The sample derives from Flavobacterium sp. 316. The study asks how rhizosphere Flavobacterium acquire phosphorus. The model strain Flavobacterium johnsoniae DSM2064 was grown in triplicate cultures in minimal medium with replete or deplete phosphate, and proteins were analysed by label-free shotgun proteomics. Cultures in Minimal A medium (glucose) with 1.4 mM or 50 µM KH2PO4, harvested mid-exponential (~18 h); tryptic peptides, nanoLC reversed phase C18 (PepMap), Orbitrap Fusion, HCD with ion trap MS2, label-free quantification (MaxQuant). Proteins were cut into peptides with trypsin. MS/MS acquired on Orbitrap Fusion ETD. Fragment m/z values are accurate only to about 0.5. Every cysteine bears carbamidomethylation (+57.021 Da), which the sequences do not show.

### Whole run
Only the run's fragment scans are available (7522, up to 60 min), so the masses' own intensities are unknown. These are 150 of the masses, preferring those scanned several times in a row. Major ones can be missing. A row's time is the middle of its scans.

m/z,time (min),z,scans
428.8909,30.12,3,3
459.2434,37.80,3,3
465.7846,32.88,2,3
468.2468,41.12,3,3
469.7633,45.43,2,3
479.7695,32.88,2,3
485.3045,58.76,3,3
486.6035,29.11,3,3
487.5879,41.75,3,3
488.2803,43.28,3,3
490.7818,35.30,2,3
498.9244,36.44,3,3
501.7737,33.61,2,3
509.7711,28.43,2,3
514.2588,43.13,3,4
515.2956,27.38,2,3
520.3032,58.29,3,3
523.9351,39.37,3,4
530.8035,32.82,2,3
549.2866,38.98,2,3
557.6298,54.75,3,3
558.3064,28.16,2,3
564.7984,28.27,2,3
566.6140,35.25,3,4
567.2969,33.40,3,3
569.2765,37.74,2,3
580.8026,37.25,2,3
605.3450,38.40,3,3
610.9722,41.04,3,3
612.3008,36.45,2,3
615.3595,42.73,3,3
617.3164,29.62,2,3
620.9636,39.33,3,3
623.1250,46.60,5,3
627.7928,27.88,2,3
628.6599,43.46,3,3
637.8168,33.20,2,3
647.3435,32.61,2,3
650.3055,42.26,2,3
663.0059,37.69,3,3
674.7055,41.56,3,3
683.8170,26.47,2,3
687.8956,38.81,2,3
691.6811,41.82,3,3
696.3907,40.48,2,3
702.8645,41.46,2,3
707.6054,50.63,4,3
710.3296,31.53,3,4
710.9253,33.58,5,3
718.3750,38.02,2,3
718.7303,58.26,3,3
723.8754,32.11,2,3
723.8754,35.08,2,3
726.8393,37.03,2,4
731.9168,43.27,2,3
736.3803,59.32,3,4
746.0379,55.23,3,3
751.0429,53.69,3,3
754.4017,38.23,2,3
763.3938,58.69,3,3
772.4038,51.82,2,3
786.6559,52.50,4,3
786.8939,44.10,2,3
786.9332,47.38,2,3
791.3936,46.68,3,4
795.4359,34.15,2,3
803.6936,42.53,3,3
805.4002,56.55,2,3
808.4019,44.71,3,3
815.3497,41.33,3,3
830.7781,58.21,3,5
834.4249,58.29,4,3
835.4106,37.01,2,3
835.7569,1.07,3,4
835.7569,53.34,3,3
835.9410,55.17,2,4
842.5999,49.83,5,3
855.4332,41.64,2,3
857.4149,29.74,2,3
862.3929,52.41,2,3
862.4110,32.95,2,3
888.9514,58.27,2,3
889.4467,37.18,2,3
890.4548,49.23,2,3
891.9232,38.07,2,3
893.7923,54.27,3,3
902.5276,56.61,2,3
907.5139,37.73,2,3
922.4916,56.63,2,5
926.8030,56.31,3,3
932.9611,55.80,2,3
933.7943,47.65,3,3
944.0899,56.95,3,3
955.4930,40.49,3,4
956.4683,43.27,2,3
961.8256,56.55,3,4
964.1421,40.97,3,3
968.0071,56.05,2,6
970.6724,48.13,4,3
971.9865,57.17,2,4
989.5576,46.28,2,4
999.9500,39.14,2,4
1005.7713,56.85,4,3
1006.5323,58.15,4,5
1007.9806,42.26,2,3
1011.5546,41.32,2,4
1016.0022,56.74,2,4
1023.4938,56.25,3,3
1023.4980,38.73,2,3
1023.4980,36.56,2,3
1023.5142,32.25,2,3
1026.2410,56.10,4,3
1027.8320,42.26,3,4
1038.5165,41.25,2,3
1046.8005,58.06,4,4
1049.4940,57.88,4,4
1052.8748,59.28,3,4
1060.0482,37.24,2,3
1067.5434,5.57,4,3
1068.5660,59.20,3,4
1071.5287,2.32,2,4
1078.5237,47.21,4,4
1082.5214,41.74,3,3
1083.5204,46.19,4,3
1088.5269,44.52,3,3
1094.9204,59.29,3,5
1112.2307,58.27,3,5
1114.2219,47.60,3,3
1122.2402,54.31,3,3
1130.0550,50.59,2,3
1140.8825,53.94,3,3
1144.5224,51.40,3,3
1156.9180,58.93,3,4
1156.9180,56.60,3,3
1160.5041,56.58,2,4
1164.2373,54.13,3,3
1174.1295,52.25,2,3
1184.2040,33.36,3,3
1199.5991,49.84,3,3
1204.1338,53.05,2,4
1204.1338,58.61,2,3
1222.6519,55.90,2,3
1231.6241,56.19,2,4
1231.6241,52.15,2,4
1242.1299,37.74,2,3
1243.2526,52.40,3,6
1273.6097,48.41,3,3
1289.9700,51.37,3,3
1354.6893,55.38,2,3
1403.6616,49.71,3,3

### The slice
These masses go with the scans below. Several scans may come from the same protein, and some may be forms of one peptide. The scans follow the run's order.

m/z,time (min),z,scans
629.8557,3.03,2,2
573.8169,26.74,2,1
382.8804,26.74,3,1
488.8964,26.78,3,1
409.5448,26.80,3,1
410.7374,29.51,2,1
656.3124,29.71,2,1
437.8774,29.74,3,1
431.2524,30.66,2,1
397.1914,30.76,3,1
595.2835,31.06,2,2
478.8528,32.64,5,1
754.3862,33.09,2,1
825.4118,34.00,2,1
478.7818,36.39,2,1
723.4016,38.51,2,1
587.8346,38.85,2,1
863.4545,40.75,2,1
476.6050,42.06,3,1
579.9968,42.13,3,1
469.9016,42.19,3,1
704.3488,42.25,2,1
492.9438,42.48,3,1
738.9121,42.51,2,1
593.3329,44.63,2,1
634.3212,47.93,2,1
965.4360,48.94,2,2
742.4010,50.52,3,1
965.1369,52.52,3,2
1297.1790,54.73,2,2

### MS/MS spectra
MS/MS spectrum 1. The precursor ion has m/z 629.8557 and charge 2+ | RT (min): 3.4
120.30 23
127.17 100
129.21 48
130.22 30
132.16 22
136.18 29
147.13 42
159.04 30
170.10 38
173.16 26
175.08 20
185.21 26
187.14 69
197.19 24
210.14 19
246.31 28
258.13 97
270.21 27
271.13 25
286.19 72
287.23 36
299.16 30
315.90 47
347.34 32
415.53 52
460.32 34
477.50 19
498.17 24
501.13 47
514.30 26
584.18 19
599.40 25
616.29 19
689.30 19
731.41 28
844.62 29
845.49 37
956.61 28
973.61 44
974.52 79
Interpreted peaks: no assignments
Putative IDs: no peptide assigned

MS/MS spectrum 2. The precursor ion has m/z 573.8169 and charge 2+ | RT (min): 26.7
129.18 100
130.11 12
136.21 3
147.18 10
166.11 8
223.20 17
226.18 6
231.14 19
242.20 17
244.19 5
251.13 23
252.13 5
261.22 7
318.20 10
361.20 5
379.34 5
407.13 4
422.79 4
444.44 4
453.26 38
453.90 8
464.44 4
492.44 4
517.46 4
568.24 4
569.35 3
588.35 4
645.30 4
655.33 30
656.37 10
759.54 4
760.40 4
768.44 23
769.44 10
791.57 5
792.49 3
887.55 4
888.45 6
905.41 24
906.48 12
Interpreted peaks: 147.18 y1+ +K; 261.22 y2+ +N; 318.20 y3+ +G; 568.24 y5+ +SY; 655.33 y6+ +S; 768.44 y7+ +L; 905.41 y8+ +H; 453.26 y8++; 517.46 y9++ +K; 242.20 b2+ +IK; 379.34 b3+ +H; 492.44 b4+ +L; 129.18 y1-H2O+; 244.19 y2-NH3+; 887.55 y8-H2O+; 888.45 y8-NH3+; 361.20 b3-H2O+; 464.44 a4+; 136.21 Imm-Y; 656.37 y6+ 13C; 769.44 y7+ 13C; 906.48 y8+ 13C
Putative IDs:
#1 IKHLSSYGNK (confidence 99%)

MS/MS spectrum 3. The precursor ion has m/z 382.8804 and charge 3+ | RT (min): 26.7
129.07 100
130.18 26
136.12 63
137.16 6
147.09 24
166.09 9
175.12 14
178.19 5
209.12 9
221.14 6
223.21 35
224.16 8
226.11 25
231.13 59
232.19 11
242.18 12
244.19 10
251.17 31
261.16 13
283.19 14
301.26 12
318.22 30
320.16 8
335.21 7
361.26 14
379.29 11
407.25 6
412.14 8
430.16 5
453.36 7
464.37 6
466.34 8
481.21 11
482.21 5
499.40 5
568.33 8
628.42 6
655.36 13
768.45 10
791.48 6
The same neutral mass as scan 2, in a different charge state and at about the same time. The peaks in common include scan 2's b3+, y1+, y2+, y3+, y5+, y6+, y7+ and y8++.
Interpreted peaks: 147.09 y1+ +K; 261.16 y2+ +N; 318.22 y3+ +G; 481.21 y4+ +Y; 568.33 y5+ +S; 655.36 y6+ +S; 768.45 y7+ +L; 453.36 y8++ +H; 242.18 b2+ +IK; 379.29 b3+ +H; 223.21 b6+++ +LSS; 129.07 y1-H2O+; 244.19 y2-NH3+; 301.26 y3-NH3+; 361.26 b3-H2O+; 136.12 Imm-Y
Putative IDs:
#1 IKHLSSYGNK (confidence 99%)

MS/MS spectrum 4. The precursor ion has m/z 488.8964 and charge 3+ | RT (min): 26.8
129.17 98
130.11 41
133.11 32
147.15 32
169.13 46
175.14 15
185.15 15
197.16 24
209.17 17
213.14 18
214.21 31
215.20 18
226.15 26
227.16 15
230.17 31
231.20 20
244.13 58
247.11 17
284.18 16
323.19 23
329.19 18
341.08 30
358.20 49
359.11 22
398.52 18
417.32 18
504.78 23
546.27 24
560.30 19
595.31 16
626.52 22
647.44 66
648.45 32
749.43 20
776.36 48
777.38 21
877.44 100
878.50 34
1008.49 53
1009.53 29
Interpreted peaks: 147.15 y1+ +K; 417.32 y3+ +RN; 209.17 y3++; 546.27 y4+ +E; 647.44 y5+ +T; 776.36 y6+ +E; 877.44 y7+ +T; 1008.49 y8+ +M; 504.78 y8++; 626.52 y10++ +DQ; 214.21 b2+ +VN; 329.19 b3+ +D; 129.17 y1-H2O+; 244.13 y2-NH3+; 197.16 b2-NH3+; 648.45 y5+ 13C; 777.38 y6+ 13C; 878.50 y7+ 13C; 1009.53 y8+ 13C
Putative IDs:
#1 VNDQMTETERNK (confidence 99%)

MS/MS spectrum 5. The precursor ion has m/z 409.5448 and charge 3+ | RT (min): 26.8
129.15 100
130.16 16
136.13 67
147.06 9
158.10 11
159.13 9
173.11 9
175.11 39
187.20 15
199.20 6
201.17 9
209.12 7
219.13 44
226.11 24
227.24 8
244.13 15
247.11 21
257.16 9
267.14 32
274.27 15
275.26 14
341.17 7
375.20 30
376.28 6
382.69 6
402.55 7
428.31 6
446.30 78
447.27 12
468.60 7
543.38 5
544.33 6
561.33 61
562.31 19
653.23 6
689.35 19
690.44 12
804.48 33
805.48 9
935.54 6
Interpreted peaks: 175.11 y1+ +R; 274.27 y2+ +V; 375.20 y3+ +T; 446.30 y4+ +A; 561.33 y5+ +D; 689.35 y6+ +K; 804.48 y7+ +D; 147.06 b2++ +KY; 158.10 y1-NH3+; 257.16 y2-NH3+; 428.31 y4-H2O+; 543.38 y5-H2O+; 544.33 y5-NH3+; 136.13 Imm-Y; 376.28 y3+ 13C; 447.27 y4+ 13C; 562.31 y5+ 13C; 805.48 y7+ 13C
Putative IDs:
#1 KYMDKDATVR (confidence 99%)

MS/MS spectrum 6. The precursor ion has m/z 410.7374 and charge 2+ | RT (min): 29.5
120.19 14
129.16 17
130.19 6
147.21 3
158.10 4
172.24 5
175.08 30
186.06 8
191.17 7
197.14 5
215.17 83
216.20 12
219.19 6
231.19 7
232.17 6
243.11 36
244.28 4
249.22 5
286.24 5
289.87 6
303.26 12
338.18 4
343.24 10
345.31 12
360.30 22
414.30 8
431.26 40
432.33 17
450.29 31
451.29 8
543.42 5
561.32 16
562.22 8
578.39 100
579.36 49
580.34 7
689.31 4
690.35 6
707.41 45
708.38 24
Interpreted peaks: 147.21 y1+ +K; 303.26 y2+ +R; 360.30 y3+ +G; 431.26 y4+ +A; 578.39 y5+ +F; 289.87 y5++; 707.41 y6+ +E; 243.11 b2+ +IE; 129.16 y1-H2O+; 286.24 y2-NH3+; 343.24 y3-NH3+; 414.30 y4-NH3+; 561.32 y5-NH3+; 689.31 y6-H2O+; 690.35 y6-NH3+; 345.31 y6-H2O++; 215.17 a2+; 120.19 Imm-F; 579.36 y5+ 13C; 708.38 y6+ 13C
Putative IDs:
#1 IEFAGRK (confidence 99%)

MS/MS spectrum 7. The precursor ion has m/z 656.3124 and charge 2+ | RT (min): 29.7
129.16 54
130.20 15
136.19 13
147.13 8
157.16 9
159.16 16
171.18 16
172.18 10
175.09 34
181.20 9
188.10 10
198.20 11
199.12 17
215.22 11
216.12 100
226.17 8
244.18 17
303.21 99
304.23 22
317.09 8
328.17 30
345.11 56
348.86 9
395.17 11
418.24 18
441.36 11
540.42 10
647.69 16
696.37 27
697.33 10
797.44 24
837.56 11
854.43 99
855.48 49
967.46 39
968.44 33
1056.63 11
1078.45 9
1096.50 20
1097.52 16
Interpreted peaks: 175.09 y1+ +R; 303.21 y2+ +K; 418.24 y3+ +D; 696.37 y5+ +YD; 348.86 y5++; 797.44 y6+ +T; 854.43 y7+ +G; 967.46 y8+ +I; 1096.50 y9+ +E; 216.12 b2+ +TN; 345.11 b3+ +E; 157.16 y1-H2O+; 1078.45 y9-H2O+; 198.20 b2-H2O+; 199.12 b2-NH3+; 328.17 b3-NH3+; 188.10 a2+; 317.09 a3+; 136.19 Imm-Y; 697.33 y5+ 13C; 855.48 y7+ 13C; 1097.52 y9+ 13C
Putative IDs:
#1 TNEIGTYDDKR (confidence 99%)

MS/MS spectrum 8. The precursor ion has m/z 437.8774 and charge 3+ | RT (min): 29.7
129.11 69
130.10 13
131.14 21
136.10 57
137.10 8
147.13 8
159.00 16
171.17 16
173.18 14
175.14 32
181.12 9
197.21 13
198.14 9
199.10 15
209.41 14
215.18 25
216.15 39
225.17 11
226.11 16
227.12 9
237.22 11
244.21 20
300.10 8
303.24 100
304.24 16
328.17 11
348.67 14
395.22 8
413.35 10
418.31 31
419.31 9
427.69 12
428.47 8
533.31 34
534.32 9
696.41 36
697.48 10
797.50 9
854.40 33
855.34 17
Same neutral mass as scan 7, in a different charge state and at about the same time. The peaks in common include scan 7's b2+, y1+, y2+, y3+, y5+, y5++, y6+ and y7+.
Interpreted peaks: 175.14 y1+ +R; 303.24 y2+ +K; 418.31 y3+ +D; 533.31 y4+ +D; 696.41 y5+ +Y; 348.67 y5++; 797.50 y6+ +T; 854.40 y7+ +G; 427.69 y7++; 216.15 b2+ +TN; 199.10 b2-NH3+; 328.17 b3-NH3+; 136.10 Imm-Y; 419.31 y3+ 13C; 534.32 y4+ 13C; 697.48 y5+ 13C; 855.34 y7+ 13C
Putative IDs:
#1 TNEIGTYDDKR (confidence 99%)

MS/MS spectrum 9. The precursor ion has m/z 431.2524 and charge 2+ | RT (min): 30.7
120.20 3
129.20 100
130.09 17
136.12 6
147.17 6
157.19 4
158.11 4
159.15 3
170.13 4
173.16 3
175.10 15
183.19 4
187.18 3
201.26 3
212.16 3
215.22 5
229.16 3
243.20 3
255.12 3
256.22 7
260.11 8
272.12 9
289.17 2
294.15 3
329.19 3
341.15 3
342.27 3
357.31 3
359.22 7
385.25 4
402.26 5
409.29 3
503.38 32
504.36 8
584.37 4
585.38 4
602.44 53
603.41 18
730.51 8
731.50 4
Interpreted peaks: 175.10 y1+ +R; 289.17 y2+ +N; 402.26 y3+ +L; 503.38 y4+ +T; 602.44 y5+ +V; 730.51 y6+ +K; 260.11 b2+ +MK; 359.22 b3+ +V; 157.19 y1-H2O+; 158.11 y1-NH3+; 272.12 y2-NH3+; 385.25 y3-NH3+; 584.37 y5-H2O+; 585.38 y5-NH3+; 341.15 b3-H2O+; 504.36 y4+ 13C; 603.41 y5+ 13C; 731.50 y6+ 13C
Putative IDs:
#1 MKVTLNR (confidence 95%)

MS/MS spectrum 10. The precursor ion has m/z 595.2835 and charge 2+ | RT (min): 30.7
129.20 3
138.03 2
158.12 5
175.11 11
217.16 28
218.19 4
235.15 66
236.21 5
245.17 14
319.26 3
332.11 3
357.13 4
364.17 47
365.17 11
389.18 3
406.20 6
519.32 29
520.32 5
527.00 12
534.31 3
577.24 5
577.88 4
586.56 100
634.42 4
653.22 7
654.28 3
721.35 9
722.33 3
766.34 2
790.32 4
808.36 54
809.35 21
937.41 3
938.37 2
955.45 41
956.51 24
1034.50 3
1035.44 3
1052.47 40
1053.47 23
Interpreted peaks: 175.11 y1+ +R; 319.26 y3+ +GS; 406.20 y4+ +S; 519.32 y5+ +I; 634.42 y6+ +D; 721.35 y7+ +S; 808.36 y8+ +S; 955.45 y9+ +F; 1052.47 y10+ +P; 527.00 y10++; 235.15 b2+ +HP; 158.12 y1-NH3+; 245.17 y2-NH3+; 389.18 y4-NH3+; 790.32 y8-H2O+; 937.41 y9-H2O+; 1034.50 y10-H2O+; 217.16 b2-H2O+; 364.17 b3-H2O+; 653.22 b6-H2O+; 766.34 b7-H2O+; 586.56 p-H2O++; 365.17 b3-H2O+ 13C; 520.32 y5+ 13C; 722.33 y7+ 13C; 809.35 y8+ 13C; 956.51 y9+ 13C; 1053.47 y10+ 13C
Putative IDs:
#1 HPFSSDISGSR (confidence 99%)

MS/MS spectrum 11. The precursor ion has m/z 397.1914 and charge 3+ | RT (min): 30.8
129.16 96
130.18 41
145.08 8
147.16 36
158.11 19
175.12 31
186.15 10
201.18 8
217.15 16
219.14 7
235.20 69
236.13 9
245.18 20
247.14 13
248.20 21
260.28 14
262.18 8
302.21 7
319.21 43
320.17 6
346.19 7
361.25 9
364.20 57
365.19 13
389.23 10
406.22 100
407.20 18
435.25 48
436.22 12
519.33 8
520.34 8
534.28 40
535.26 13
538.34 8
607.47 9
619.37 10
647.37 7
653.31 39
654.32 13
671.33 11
Same neutral mass as scan 10, at another charge and at about the same time. The peaks in common include scan 10's b2+, y1+, y3+, y4+ and y5+.
Interpreted peaks: 175.12 y1+ +R; 262.18 y2+ +S; 319.21 y3+ +G; 406.22 y4+ +S; 519.33 y5+ +I; 260.28 y5++; 361.25 y7++ +SD; 235.20 b2+ +HP; 671.33 b6+; 158.11 y1-NH3+; 245.18 y2-NH3+; 302.21 y3-NH3+; 389.23 y4-NH3+; 217.15 b2-H2O+; 364.20 b3-H2O+; 653.31 b6-H2O+; 365.19 b3-H2O+ 13C; 407.20 y4+ 13C; 654.32 b6-H2O+ 13C
Putative IDs:
#1 HPFSSDISGSR (confidence 99%)

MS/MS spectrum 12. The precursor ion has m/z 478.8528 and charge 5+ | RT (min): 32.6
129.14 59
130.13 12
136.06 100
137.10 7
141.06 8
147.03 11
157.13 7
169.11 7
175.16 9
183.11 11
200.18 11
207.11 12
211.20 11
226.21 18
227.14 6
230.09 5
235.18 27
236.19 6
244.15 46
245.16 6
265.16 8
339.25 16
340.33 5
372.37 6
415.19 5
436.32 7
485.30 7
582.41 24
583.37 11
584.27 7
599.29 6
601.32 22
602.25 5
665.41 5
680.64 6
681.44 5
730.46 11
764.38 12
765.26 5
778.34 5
Interpreted peaks: 147.03 y1+ +K; 244.15 y2+ +P; 372.37 y3+ +K; 485.30 y4+ +L; 582.41 y5+ +P; 129.14 y1-H2O+; 226.21 y2-H2O+; 235.18 a2+; 764.38 y14++ or y21+++; 136.06 Imm-Y; 583.37 y5+ 13C
Putative IDs:
#1 VYADKDGNPAAYSKDNVPLKPK (confidence 90%)

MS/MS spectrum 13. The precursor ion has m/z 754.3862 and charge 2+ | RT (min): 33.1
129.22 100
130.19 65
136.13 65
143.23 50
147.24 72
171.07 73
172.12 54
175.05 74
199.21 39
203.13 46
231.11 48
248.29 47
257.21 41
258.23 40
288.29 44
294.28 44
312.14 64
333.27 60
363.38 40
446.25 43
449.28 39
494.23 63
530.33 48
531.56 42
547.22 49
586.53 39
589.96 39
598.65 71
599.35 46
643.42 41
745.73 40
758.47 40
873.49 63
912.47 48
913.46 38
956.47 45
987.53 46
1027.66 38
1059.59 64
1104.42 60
Interpreted peaks: 147.24 y1+ +K; 333.27 y3+ +GE; 446.25 y4+ +I; 547.22 y5+ +T; 912.47 y9+; 1059.59 y10+ +F; 199.21 b2+ +TP; 312.14 b3+ +I; 449.28 b4+ +H; 129.22 y1-H2O+; 294.28 b3-H2O+; 171.07 a2+; 745.73 p-H2O++
Putative IDs:
#1 TPIHFGNGHTIGEK (confidence 99%)

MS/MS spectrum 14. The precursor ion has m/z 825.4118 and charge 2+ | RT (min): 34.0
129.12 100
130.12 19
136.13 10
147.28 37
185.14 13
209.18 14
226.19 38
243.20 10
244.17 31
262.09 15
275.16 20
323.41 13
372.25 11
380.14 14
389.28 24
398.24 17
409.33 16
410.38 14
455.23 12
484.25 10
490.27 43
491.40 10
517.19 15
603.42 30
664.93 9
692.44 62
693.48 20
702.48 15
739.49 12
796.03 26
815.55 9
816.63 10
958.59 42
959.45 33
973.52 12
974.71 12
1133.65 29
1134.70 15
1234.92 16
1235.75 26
Interpreted peaks: 147.28 y1+ +K; 275.16 y3+ +GA; 389.28 y4+ +N; 490.27 y5+ +T; 603.42 y6+ +I; 702.48 y7+ +V; 815.55 y8+ +L; 973.52 y10+ +GT; 1133.65 y11+ +C; 1234.92 y12+ +T; 739.49 y14++ +DK; 517.19 b5+; 129.12 y1-H2O+; 372.25 y4-NH3+; 398.24 b4-H2O+; 816.63 p-H2O++; 491.40 y5+ 13C; 1134.70 y11+ 13C
Putative IDs:
#1 GDDKTCGTLVITNGAK (confidence 99%)

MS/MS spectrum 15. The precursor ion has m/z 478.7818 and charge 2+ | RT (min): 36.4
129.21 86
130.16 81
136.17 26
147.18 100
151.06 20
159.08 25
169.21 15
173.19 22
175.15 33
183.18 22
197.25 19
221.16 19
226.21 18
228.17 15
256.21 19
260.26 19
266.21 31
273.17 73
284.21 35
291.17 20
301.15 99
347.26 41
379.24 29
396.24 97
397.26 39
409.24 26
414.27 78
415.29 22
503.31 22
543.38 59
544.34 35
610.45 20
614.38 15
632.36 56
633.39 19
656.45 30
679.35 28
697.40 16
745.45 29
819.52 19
Interpreted peaks: 147.18 y1+ +K; 260.26 y2+ +L; 347.26 y3+ +S; 543.38 y5+ +PV; 656.45 y6+ +L; 819.52 y7+ +Y; 301.15 b2+ +HY; 414.27 b3+ +L; 256.21 b4++ +P; 610.45 b5+ +V; 697.40 b6+ +S; 129.21 y1-H2O+; 396.24 b3-H2O+; 679.35 b6-H2O+; 273.17 a2+; 136.17 Imm-Y; 415.29 b3+ 13C
Putative IDs:
#1 HYLPVSLK (confidence 99%)

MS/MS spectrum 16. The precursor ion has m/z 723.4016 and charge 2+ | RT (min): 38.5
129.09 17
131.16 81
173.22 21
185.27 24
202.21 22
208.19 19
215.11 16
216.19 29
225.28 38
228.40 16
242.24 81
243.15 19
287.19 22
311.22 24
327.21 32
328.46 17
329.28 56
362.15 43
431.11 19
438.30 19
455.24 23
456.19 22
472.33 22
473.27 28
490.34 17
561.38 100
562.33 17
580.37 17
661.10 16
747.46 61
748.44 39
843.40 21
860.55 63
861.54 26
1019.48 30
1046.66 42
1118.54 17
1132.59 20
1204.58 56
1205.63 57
Interpreted peaks: no assignments
Putative IDs: no peptide assigned

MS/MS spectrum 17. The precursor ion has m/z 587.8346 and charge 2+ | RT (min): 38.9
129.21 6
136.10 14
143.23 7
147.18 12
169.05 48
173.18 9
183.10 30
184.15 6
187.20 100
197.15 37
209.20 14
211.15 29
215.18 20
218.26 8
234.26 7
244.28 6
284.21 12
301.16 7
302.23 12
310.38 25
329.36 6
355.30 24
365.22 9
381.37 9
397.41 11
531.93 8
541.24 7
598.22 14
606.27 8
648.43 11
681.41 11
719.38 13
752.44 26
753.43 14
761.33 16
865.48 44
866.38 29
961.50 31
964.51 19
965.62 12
Interpreted peaks: 147.18 y1+ +K; 218.26 y2+ +A; 355.30 y3+ +H; 681.41 y5+ +YY; 752.44 y6+ +A; 865.48 y7+ +L; 964.51 y8+ +V; 211.15 b2+ +LP; 310.38 b3+ +V; 129.21 y1-H2O+; 183.10 a2+; 136.10 Imm-Y; 753.43 y6+ 13C; 866.38 y7+ 13C; 965.62 y8+ 13C
Putative IDs:
#1 LPVLAYYHAK (confidence 99%)

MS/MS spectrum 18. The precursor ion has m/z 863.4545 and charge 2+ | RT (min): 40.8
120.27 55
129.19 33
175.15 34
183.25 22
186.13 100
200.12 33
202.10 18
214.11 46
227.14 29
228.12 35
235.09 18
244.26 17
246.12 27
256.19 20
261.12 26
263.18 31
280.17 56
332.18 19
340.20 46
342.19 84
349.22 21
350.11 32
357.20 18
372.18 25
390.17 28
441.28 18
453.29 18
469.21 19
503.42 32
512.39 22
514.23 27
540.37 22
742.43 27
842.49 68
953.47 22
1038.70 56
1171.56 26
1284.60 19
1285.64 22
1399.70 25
Interpreted peaks: 261.12 y2+ +NK; 390.17 y3+ +E; 503.42 y4+ +I; 842.49 y7+ +PEI; 1285.64 y11+; 214.11 b2+ +NV; 342.19 b3+ +Q; 441.28 b4+ +V; 129.19 y1-H2O+; 372.18 y3-H2O+; 186.13 a2+; 953.47 y8-NH3+ or a9+
Putative IDs:
#1 NVQVESVQPEIIENK (confidence 99%)

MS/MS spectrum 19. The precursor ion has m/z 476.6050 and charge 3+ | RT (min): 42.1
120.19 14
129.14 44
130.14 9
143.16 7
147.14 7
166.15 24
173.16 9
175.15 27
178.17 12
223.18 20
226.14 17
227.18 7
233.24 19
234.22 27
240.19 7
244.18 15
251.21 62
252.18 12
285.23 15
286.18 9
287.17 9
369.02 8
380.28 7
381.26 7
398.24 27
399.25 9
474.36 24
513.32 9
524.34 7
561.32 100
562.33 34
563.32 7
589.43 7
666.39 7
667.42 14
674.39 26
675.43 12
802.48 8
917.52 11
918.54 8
Interpreted peaks: 175.15 y1+ +R; 474.36 y4+ +GLE; 561.32 y5+ +S; 674.39 y6+ +I; 802.48 y7+ +K; 917.52 y8+ +D; 589.43 y10++ +FL; 251.21 b2+ +LH; 398.24 b3+ +F; 287.17 y2-NH3+; 233.24 b2-H2O+; 380.28 b3-H2O+; 223.18 a2+; 120.19 Imm-F; 562.33 y5+ 13C; 675.43 y6+ 13C; 918.54 y8+ 13C
Putative IDs:
#1 LHFLDKISGLER (confidence 99%)

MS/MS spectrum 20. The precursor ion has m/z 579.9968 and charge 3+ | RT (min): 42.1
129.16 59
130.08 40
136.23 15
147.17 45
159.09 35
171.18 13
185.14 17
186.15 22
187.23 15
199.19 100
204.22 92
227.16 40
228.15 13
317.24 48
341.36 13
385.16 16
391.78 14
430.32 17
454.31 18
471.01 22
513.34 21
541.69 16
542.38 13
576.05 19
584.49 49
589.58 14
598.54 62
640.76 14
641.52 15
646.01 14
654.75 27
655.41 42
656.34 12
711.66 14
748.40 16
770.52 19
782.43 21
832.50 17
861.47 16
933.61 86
Interpreted peaks: 147.17 y1+ +K; 204.22 y2+ +G; 317.24 y3+ +L; 430.32 y4+ +I; 770.52 y8+; 385.16 b3+ +NNR; 513.34 b4+ +K; 782.43 b7+ +PGD; 391.78 b7++; 541.69 b10++ +WGG; 598.54 b11++ +I; 654.75 b12++ +I; 711.66 b13++ +I; 129.16 y1-H2O+; 186.15 y2-H2O+; 646.01 b12-H2O++; 159.09 Imm-W
Putative IDs:
#1 NNRKPGDWGGIIILGK (confidence 99%)

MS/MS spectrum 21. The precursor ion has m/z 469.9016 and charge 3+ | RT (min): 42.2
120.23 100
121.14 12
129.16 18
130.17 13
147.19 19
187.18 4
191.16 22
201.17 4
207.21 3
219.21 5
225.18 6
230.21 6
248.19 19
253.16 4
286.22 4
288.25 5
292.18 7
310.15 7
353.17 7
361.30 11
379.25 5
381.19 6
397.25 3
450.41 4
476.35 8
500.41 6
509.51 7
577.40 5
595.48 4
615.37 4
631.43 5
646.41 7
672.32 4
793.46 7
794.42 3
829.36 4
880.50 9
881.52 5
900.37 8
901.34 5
Interpreted peaks: 147.19 y1+ +K; 248.19 y2+ +T; 361.30 y3+ +L; 476.35 y4+ +D; 288.25 y5++ +V; 880.50 y8+ +TFG; 509.51 y9++ +H; 595.48 y11++ +GD; 219.21 b2+ +FA; 129.16 y1-H2O+; 230.21 y2-H2O+; 615.37 y6-NH3+; 201.17 b2-H2O+; 191.16 a2+; 120.23 Imm-F; 881.52 y8+ 13C
Putative IDs:
#1 FAGDHTFGVDLTK (confidence 99%)

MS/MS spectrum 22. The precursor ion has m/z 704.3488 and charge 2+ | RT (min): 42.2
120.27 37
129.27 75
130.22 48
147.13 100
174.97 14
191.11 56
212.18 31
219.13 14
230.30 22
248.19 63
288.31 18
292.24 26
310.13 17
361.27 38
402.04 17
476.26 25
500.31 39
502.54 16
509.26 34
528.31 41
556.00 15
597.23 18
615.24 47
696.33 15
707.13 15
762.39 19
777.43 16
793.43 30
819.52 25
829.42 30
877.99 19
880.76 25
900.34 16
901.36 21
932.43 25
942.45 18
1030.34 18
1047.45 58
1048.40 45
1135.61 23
Same neutral mass as scan 21, at another charge and at about the same time. Recurring here: scan 21's b2+, y1+, y3+, y4+ and y9++.
Interpreted peaks: 147.13 y1+ +K; 361.27 y3+ +LT; 476.26 y4+ +D; 509.26 y9++; 219.13 b2+ +FA; 528.31 b5+ +GDH; 932.43 b9+; 1047.45 b10+ +D; 762.39 y7-NH3+; 191.11 a2+; 248.19 y2+ or a3+; 500.31 y9-H2O++ or a5+; 696.33 p-NH3++; 1048.40 b10+ 13C
Putative IDs:
#1 FAGDHTFGVDLTK (confidence 99%)

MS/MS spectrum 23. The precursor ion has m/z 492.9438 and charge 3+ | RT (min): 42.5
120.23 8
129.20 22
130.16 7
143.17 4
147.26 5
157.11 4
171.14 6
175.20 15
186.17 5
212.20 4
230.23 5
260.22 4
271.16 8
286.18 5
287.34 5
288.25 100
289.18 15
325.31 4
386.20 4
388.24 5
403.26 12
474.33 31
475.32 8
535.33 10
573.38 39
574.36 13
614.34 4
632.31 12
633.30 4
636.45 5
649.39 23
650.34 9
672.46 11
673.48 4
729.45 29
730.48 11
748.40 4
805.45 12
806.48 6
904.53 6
Interpreted peaks: 175.20 y1+ +R; 288.25 y2+ +L; 403.26 y3+ +D; 474.33 y4+ +A; 573.38 y5+ +V; 287.34 y5++; 672.46 y6+ +V; 729.45 y7+ +G; 230.23 b2+ +KT; 388.24 b4+ +TG; 535.33 b5+ +F; 649.39 b6+ +N; 325.31 b6++; 748.40 b7+ +V; 805.45 b8+ +G; 904.53 b9+ +V; 157.11 y1-H2O+; 271.16 y2-NH3+; 386.20 y3-NH3+; 212.20 b2-H2O+; 632.31 b6-NH3+; 120.23 Imm-F; 475.32 y4+ 13C; 574.36 y5+ 13C; 633.30 b6-NH3+ 13C; 650.34 b6+ 13C; 673.48 y6+ 13C; 730.48 y7+ 13C; 806.48 b8+ 13C
Putative IDs:
#1 KTTGFNVGVVADLR (confidence 99%)

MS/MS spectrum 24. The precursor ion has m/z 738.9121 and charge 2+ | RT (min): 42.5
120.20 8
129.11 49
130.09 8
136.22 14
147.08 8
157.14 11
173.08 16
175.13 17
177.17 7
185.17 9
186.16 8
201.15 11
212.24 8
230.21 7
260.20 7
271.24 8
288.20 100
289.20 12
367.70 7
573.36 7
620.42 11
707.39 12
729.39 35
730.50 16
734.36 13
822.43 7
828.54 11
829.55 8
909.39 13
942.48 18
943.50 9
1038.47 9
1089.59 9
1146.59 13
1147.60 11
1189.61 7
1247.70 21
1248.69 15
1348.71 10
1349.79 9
The same neutral mass as scan 23, in a different charge state and at about the same time. Recurring here: that scan's b2+, y1+, y2+, y5+ and y7+.
Interpreted peaks: 175.13 y1+ +R; 288.20 y2+ +L; 573.36 y5+ +VAD; 729.39 y7+ +GV; 828.54 y8+ +V; 942.48 y9+ +N; 1089.59 y10+ +F; 1146.59 y11+ +G; 1247.70 y12+ +T; 1348.71 y13+ +T; 230.21 b2+ +KT; 1189.61 b12+; 157.14 y1-H2O+; 271.24 y2-NH3+; 212.24 b2-H2O+; 120.20 Imm-F; 730.50 y7+ 13C; 943.50 y9+ 13C; 1147.60 y11+ 13C; 1248.69 y12+ 13C; 1349.79 y13+ 13C
Putative IDs:
#1 KTTGFNVGVVADLR (confidence 99%)

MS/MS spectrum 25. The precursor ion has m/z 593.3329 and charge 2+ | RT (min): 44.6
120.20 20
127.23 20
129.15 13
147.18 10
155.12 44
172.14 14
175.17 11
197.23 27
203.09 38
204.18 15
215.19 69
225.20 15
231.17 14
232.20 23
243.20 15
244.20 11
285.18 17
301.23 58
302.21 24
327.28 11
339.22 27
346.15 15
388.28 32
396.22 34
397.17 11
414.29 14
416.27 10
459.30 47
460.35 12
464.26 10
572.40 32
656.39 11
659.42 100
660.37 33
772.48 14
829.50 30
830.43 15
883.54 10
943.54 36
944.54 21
Interpreted peaks: 175.17 y1+ +R; 232.20 y2+ +G; 388.28 y4+ +GV; 459.30 y5+ +A; 572.40 y6+ +L; 659.42 y7+ +S; 772.48 y8+ +L; 829.50 y9+ +G; 943.54 y10+ +N; 243.20 b2+ +EL; 414.29 b4+ +NG; 225.20 b2-H2O+; 339.22 b3-H2O+; 396.22 b4-H2O+; 215.19 a2+; 460.35 y5+ 13C; 660.37 y7+ 13C; 830.43 y9+ 13C; 944.54 y10+ 13C
Putative IDs:
#1 ELNGLSLAGVGR (confidence 99%)

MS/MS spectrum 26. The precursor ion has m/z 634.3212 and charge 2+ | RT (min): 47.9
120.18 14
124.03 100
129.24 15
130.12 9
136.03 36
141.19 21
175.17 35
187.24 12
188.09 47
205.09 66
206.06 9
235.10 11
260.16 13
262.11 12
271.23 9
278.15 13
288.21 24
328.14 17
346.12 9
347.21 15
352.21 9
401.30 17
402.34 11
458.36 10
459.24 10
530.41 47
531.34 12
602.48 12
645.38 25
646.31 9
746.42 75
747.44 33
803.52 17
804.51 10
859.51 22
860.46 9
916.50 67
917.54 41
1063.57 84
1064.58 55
Interpreted peaks: 175.17 y1+ +R; 288.21 y2+ +I; 401.30 y3+ +L; 530.41 y4+ +E; 645.38 y5+ +D; 746.42 y6+ +T; 859.51 y7+ +I; 916.50 y8+ +G; 1063.57 y9+ +F; 205.09 b2+ +GM[Oxidation]; 352.21 b3+ +F; 271.23 y2-NH3+; 120.18 Imm-F; 531.34 y4+ 13C; 646.31 y5+ 13C; 747.44 y6+ 13C; 860.46 y7+ 13C; 917.54 y8+ 13C; 1064.58 y9+ 13C
Putative IDs:
#1 GM[Oxidation]FGITDELIR (confidence 99%)

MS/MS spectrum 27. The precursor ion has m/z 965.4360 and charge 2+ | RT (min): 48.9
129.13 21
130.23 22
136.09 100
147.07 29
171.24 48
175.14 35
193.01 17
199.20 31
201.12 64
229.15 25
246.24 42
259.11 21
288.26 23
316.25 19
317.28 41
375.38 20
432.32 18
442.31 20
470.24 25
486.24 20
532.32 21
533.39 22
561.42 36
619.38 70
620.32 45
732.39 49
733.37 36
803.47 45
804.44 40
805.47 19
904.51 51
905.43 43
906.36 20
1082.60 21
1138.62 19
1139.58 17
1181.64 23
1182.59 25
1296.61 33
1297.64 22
Interpreted peaks: 147.07 y1+ +K; 246.24 y2+ +V; 375.38 y3+ +E; 561.42 y4+ +W; 1138.62 y10+; 1296.61 y12+ +GT; 229.15 b2+ +DL; 316.25 b3+ +S; 129.13 y1-H2O+; 532.32 y9-H2O++; 470.24 b5-NH3+; 201.12 a2+; 288.26 a3+; 1297.64 y12+ 13C
Putative IDs:
#1 DLSGNFGTGNSSTMWEVK (confidence 99%)

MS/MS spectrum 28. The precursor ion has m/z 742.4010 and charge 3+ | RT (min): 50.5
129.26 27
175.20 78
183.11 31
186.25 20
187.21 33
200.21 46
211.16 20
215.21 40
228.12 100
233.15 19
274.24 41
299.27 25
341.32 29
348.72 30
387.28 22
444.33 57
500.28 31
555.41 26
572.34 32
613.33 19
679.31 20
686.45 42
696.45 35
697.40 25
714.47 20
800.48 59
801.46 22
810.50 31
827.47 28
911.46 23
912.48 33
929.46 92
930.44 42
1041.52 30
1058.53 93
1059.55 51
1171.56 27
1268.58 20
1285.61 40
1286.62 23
Interpreted peaks: no assignments
Putative IDs: not identified

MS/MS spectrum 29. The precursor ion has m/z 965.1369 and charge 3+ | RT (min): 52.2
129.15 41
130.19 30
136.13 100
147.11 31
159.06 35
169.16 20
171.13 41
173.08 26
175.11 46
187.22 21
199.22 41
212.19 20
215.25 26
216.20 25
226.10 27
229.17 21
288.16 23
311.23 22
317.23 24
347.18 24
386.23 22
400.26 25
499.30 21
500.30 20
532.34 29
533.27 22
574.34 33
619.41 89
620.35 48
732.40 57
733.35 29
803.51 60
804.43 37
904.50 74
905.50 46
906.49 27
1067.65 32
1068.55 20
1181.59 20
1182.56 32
Interpreted peaks: no assignments
Putative IDs: unassigned

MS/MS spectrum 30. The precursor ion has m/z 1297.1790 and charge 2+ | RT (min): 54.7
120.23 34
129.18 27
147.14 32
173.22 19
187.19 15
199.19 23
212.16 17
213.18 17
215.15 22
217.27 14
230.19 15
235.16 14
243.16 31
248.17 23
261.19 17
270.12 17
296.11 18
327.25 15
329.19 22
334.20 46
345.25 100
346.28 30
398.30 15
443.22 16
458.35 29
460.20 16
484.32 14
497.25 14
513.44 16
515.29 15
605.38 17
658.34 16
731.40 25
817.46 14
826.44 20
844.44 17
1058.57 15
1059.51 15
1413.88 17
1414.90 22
Interpreted peaks: 147.14 y1+ +K; 248.17 y2+ +T; 345.25 y3+ +P; 458.35 y4+ +I; 605.38 y5+ +F; 817.46 y7+ +VI; 187.19 b2+ +DA; 334.20 b3+ +F; 129.18 y1-H2O+; 230.19 y2-H2O+; 327.25 y3-H2O+; 731.40 b8-H2O+; 844.44 b9-H2O+; 120.23 Imm-F
Putative IDs:
#1 DAFLSGTGLVGPNSSQSGTVIFIPTK (confidence 90%)

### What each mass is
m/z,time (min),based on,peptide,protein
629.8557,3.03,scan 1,unassigned,-
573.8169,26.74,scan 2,IKHLSSYGNK,Por secretion system C-terminal sorting domain-containing protein (A0A444VSI7)
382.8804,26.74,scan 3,IKHLSSYGNK,Por secretion system C-terminal sorting domain-containing protein (A0A444VSI7)
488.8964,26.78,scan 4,VNDQMTETERNK,a variant or close relative of Dipeptidyl-peptidase (A0AAC9GI62)
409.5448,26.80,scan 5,KYMDKDATVR,Dipeptidyl-peptidase (A0AAC9GI62)
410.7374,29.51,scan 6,IEFAGRK,T9SS C-terminal target domain-containing protein (A0AAC9D2R2)
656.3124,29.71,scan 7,TNEIGTYDDKR,Choice-of-anchor I domain-containing protein (A0AAC9D669)
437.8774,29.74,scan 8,TNEIGTYDDKR,Choice-of-anchor I domain-containing protein (A0AAC9D669)
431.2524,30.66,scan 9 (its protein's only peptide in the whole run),MKVTLNR,Redox protein (A0AAC9D042) (rests on one peptide)
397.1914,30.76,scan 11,HPFSSDISGSR,Uncharacterized protein (A0AAC9D2W6)
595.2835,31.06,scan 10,HPFSSDISGSR,Uncharacterized protein (A0AAC9D2W6)
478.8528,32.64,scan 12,VYADKDGNPAAYSKDNVPLKPK,Dipeptidyl-peptidase (A0AAC9GI62)
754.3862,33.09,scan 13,TPIHFGNGHTIGEK,Microcystin-dependent protein (A0ABY0M4U6)
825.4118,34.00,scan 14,GDDKTCGTLVITNGAK,Uncharacterized protein (A0AAC9D2W6)
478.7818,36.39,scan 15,HYLPVSLK,Dipeptidyl-peptidase (A0AAC9GI62)
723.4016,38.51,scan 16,unassigned,-
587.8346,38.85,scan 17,LPVLAYYHAK,Por secretion system C-terminal sorting domain-containing protein (A0A444VSI7)
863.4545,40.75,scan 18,NVQVESVQPEIIENK,Por secretion system C-terminal sorting domain-containing protein (A0A444VSI7)
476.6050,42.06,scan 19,LHFLDKISGLER,Por secretion system C-terminal sorting domain-containing protein (A0A444VSI7)
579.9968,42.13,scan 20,NNRKPGDWGGIIILGK,Uncharacterized protein (A0AAC9D2W6)
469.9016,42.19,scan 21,FAGDHTFGVDLTK,Por secretion system C-terminal sorting domain-containing protein (A0A444VSI7)
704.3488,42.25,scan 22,FAGDHTFGVDLTK,Por secretion system C-terminal sorting domain-containing protein (A0A444VSI7)
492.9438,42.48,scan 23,KTTGFNVGVVADLR,Outer membrane protein beta-barrel domain-containing protein (A0AAC9D0P6)
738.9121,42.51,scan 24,KTTGFNVGVVADLR,Outer membrane protein beta-barrel domain-containing protein (A0AAC9D0P6)
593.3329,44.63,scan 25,ELNGLSLAGVGR,Uncharacterized protein (A0AAC9D2W6)
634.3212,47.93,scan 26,GM[Oxidation]FGITDELIR,Outer membrane protein beta-barrel domain-containing protein (A0AAC9D0P6)
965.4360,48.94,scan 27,DLSGNFGTGNSSTMWEVK,Por secretion system C-terminal sorting domain-containing protein (A0A444VSI7)
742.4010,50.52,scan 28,unassigned,-
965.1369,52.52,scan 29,unassigned,-
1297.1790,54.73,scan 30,DAFLSGTGLVGPNSSQSGTVIFIPTK,Por secretion system C-terminal sorting domain-containing protein (A0A444VSI7)

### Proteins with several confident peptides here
- Scans 2, 3, 17, 18, 19, 21, 22, 27 and 30: 7 peptides of Por secretion system C-terminal sorting domain-containing protein (NU08_4542, A0A444VSI7, Flavobacterium anhuiense). These scans cover residues 1010-1019, 1711-1736, 1822-1836, 1894-1903, 2039-2050, 2359-2376 and 2552-2564 of its 2759 residues.
- Scans 4, 5, 12 and 15: 4 peptides of Dipeptidyl-peptidase (BB050_02099, A0AAC9GI62, Flavobacterium anhuiense) or of its close relatives.
- Scans 10, 11, 14, 20 and 25: 4 peptides of Uncharacterized protein (BB050_02678, A0AAC9D2W6, Flavobacterium anhuiense). These scans cover residues 94-109, 129-144, 196-207 and 264-274 of its 426 residues.
- Scans 23, 24 and 26: 2 peptides of Outer membrane protein beta-barrel domain-containing protein (BB050_01152, A0AAC9D0P6, Flavobacterium anhuiense). These scans cover residues 70-83 and 199-209 of its 236 residues.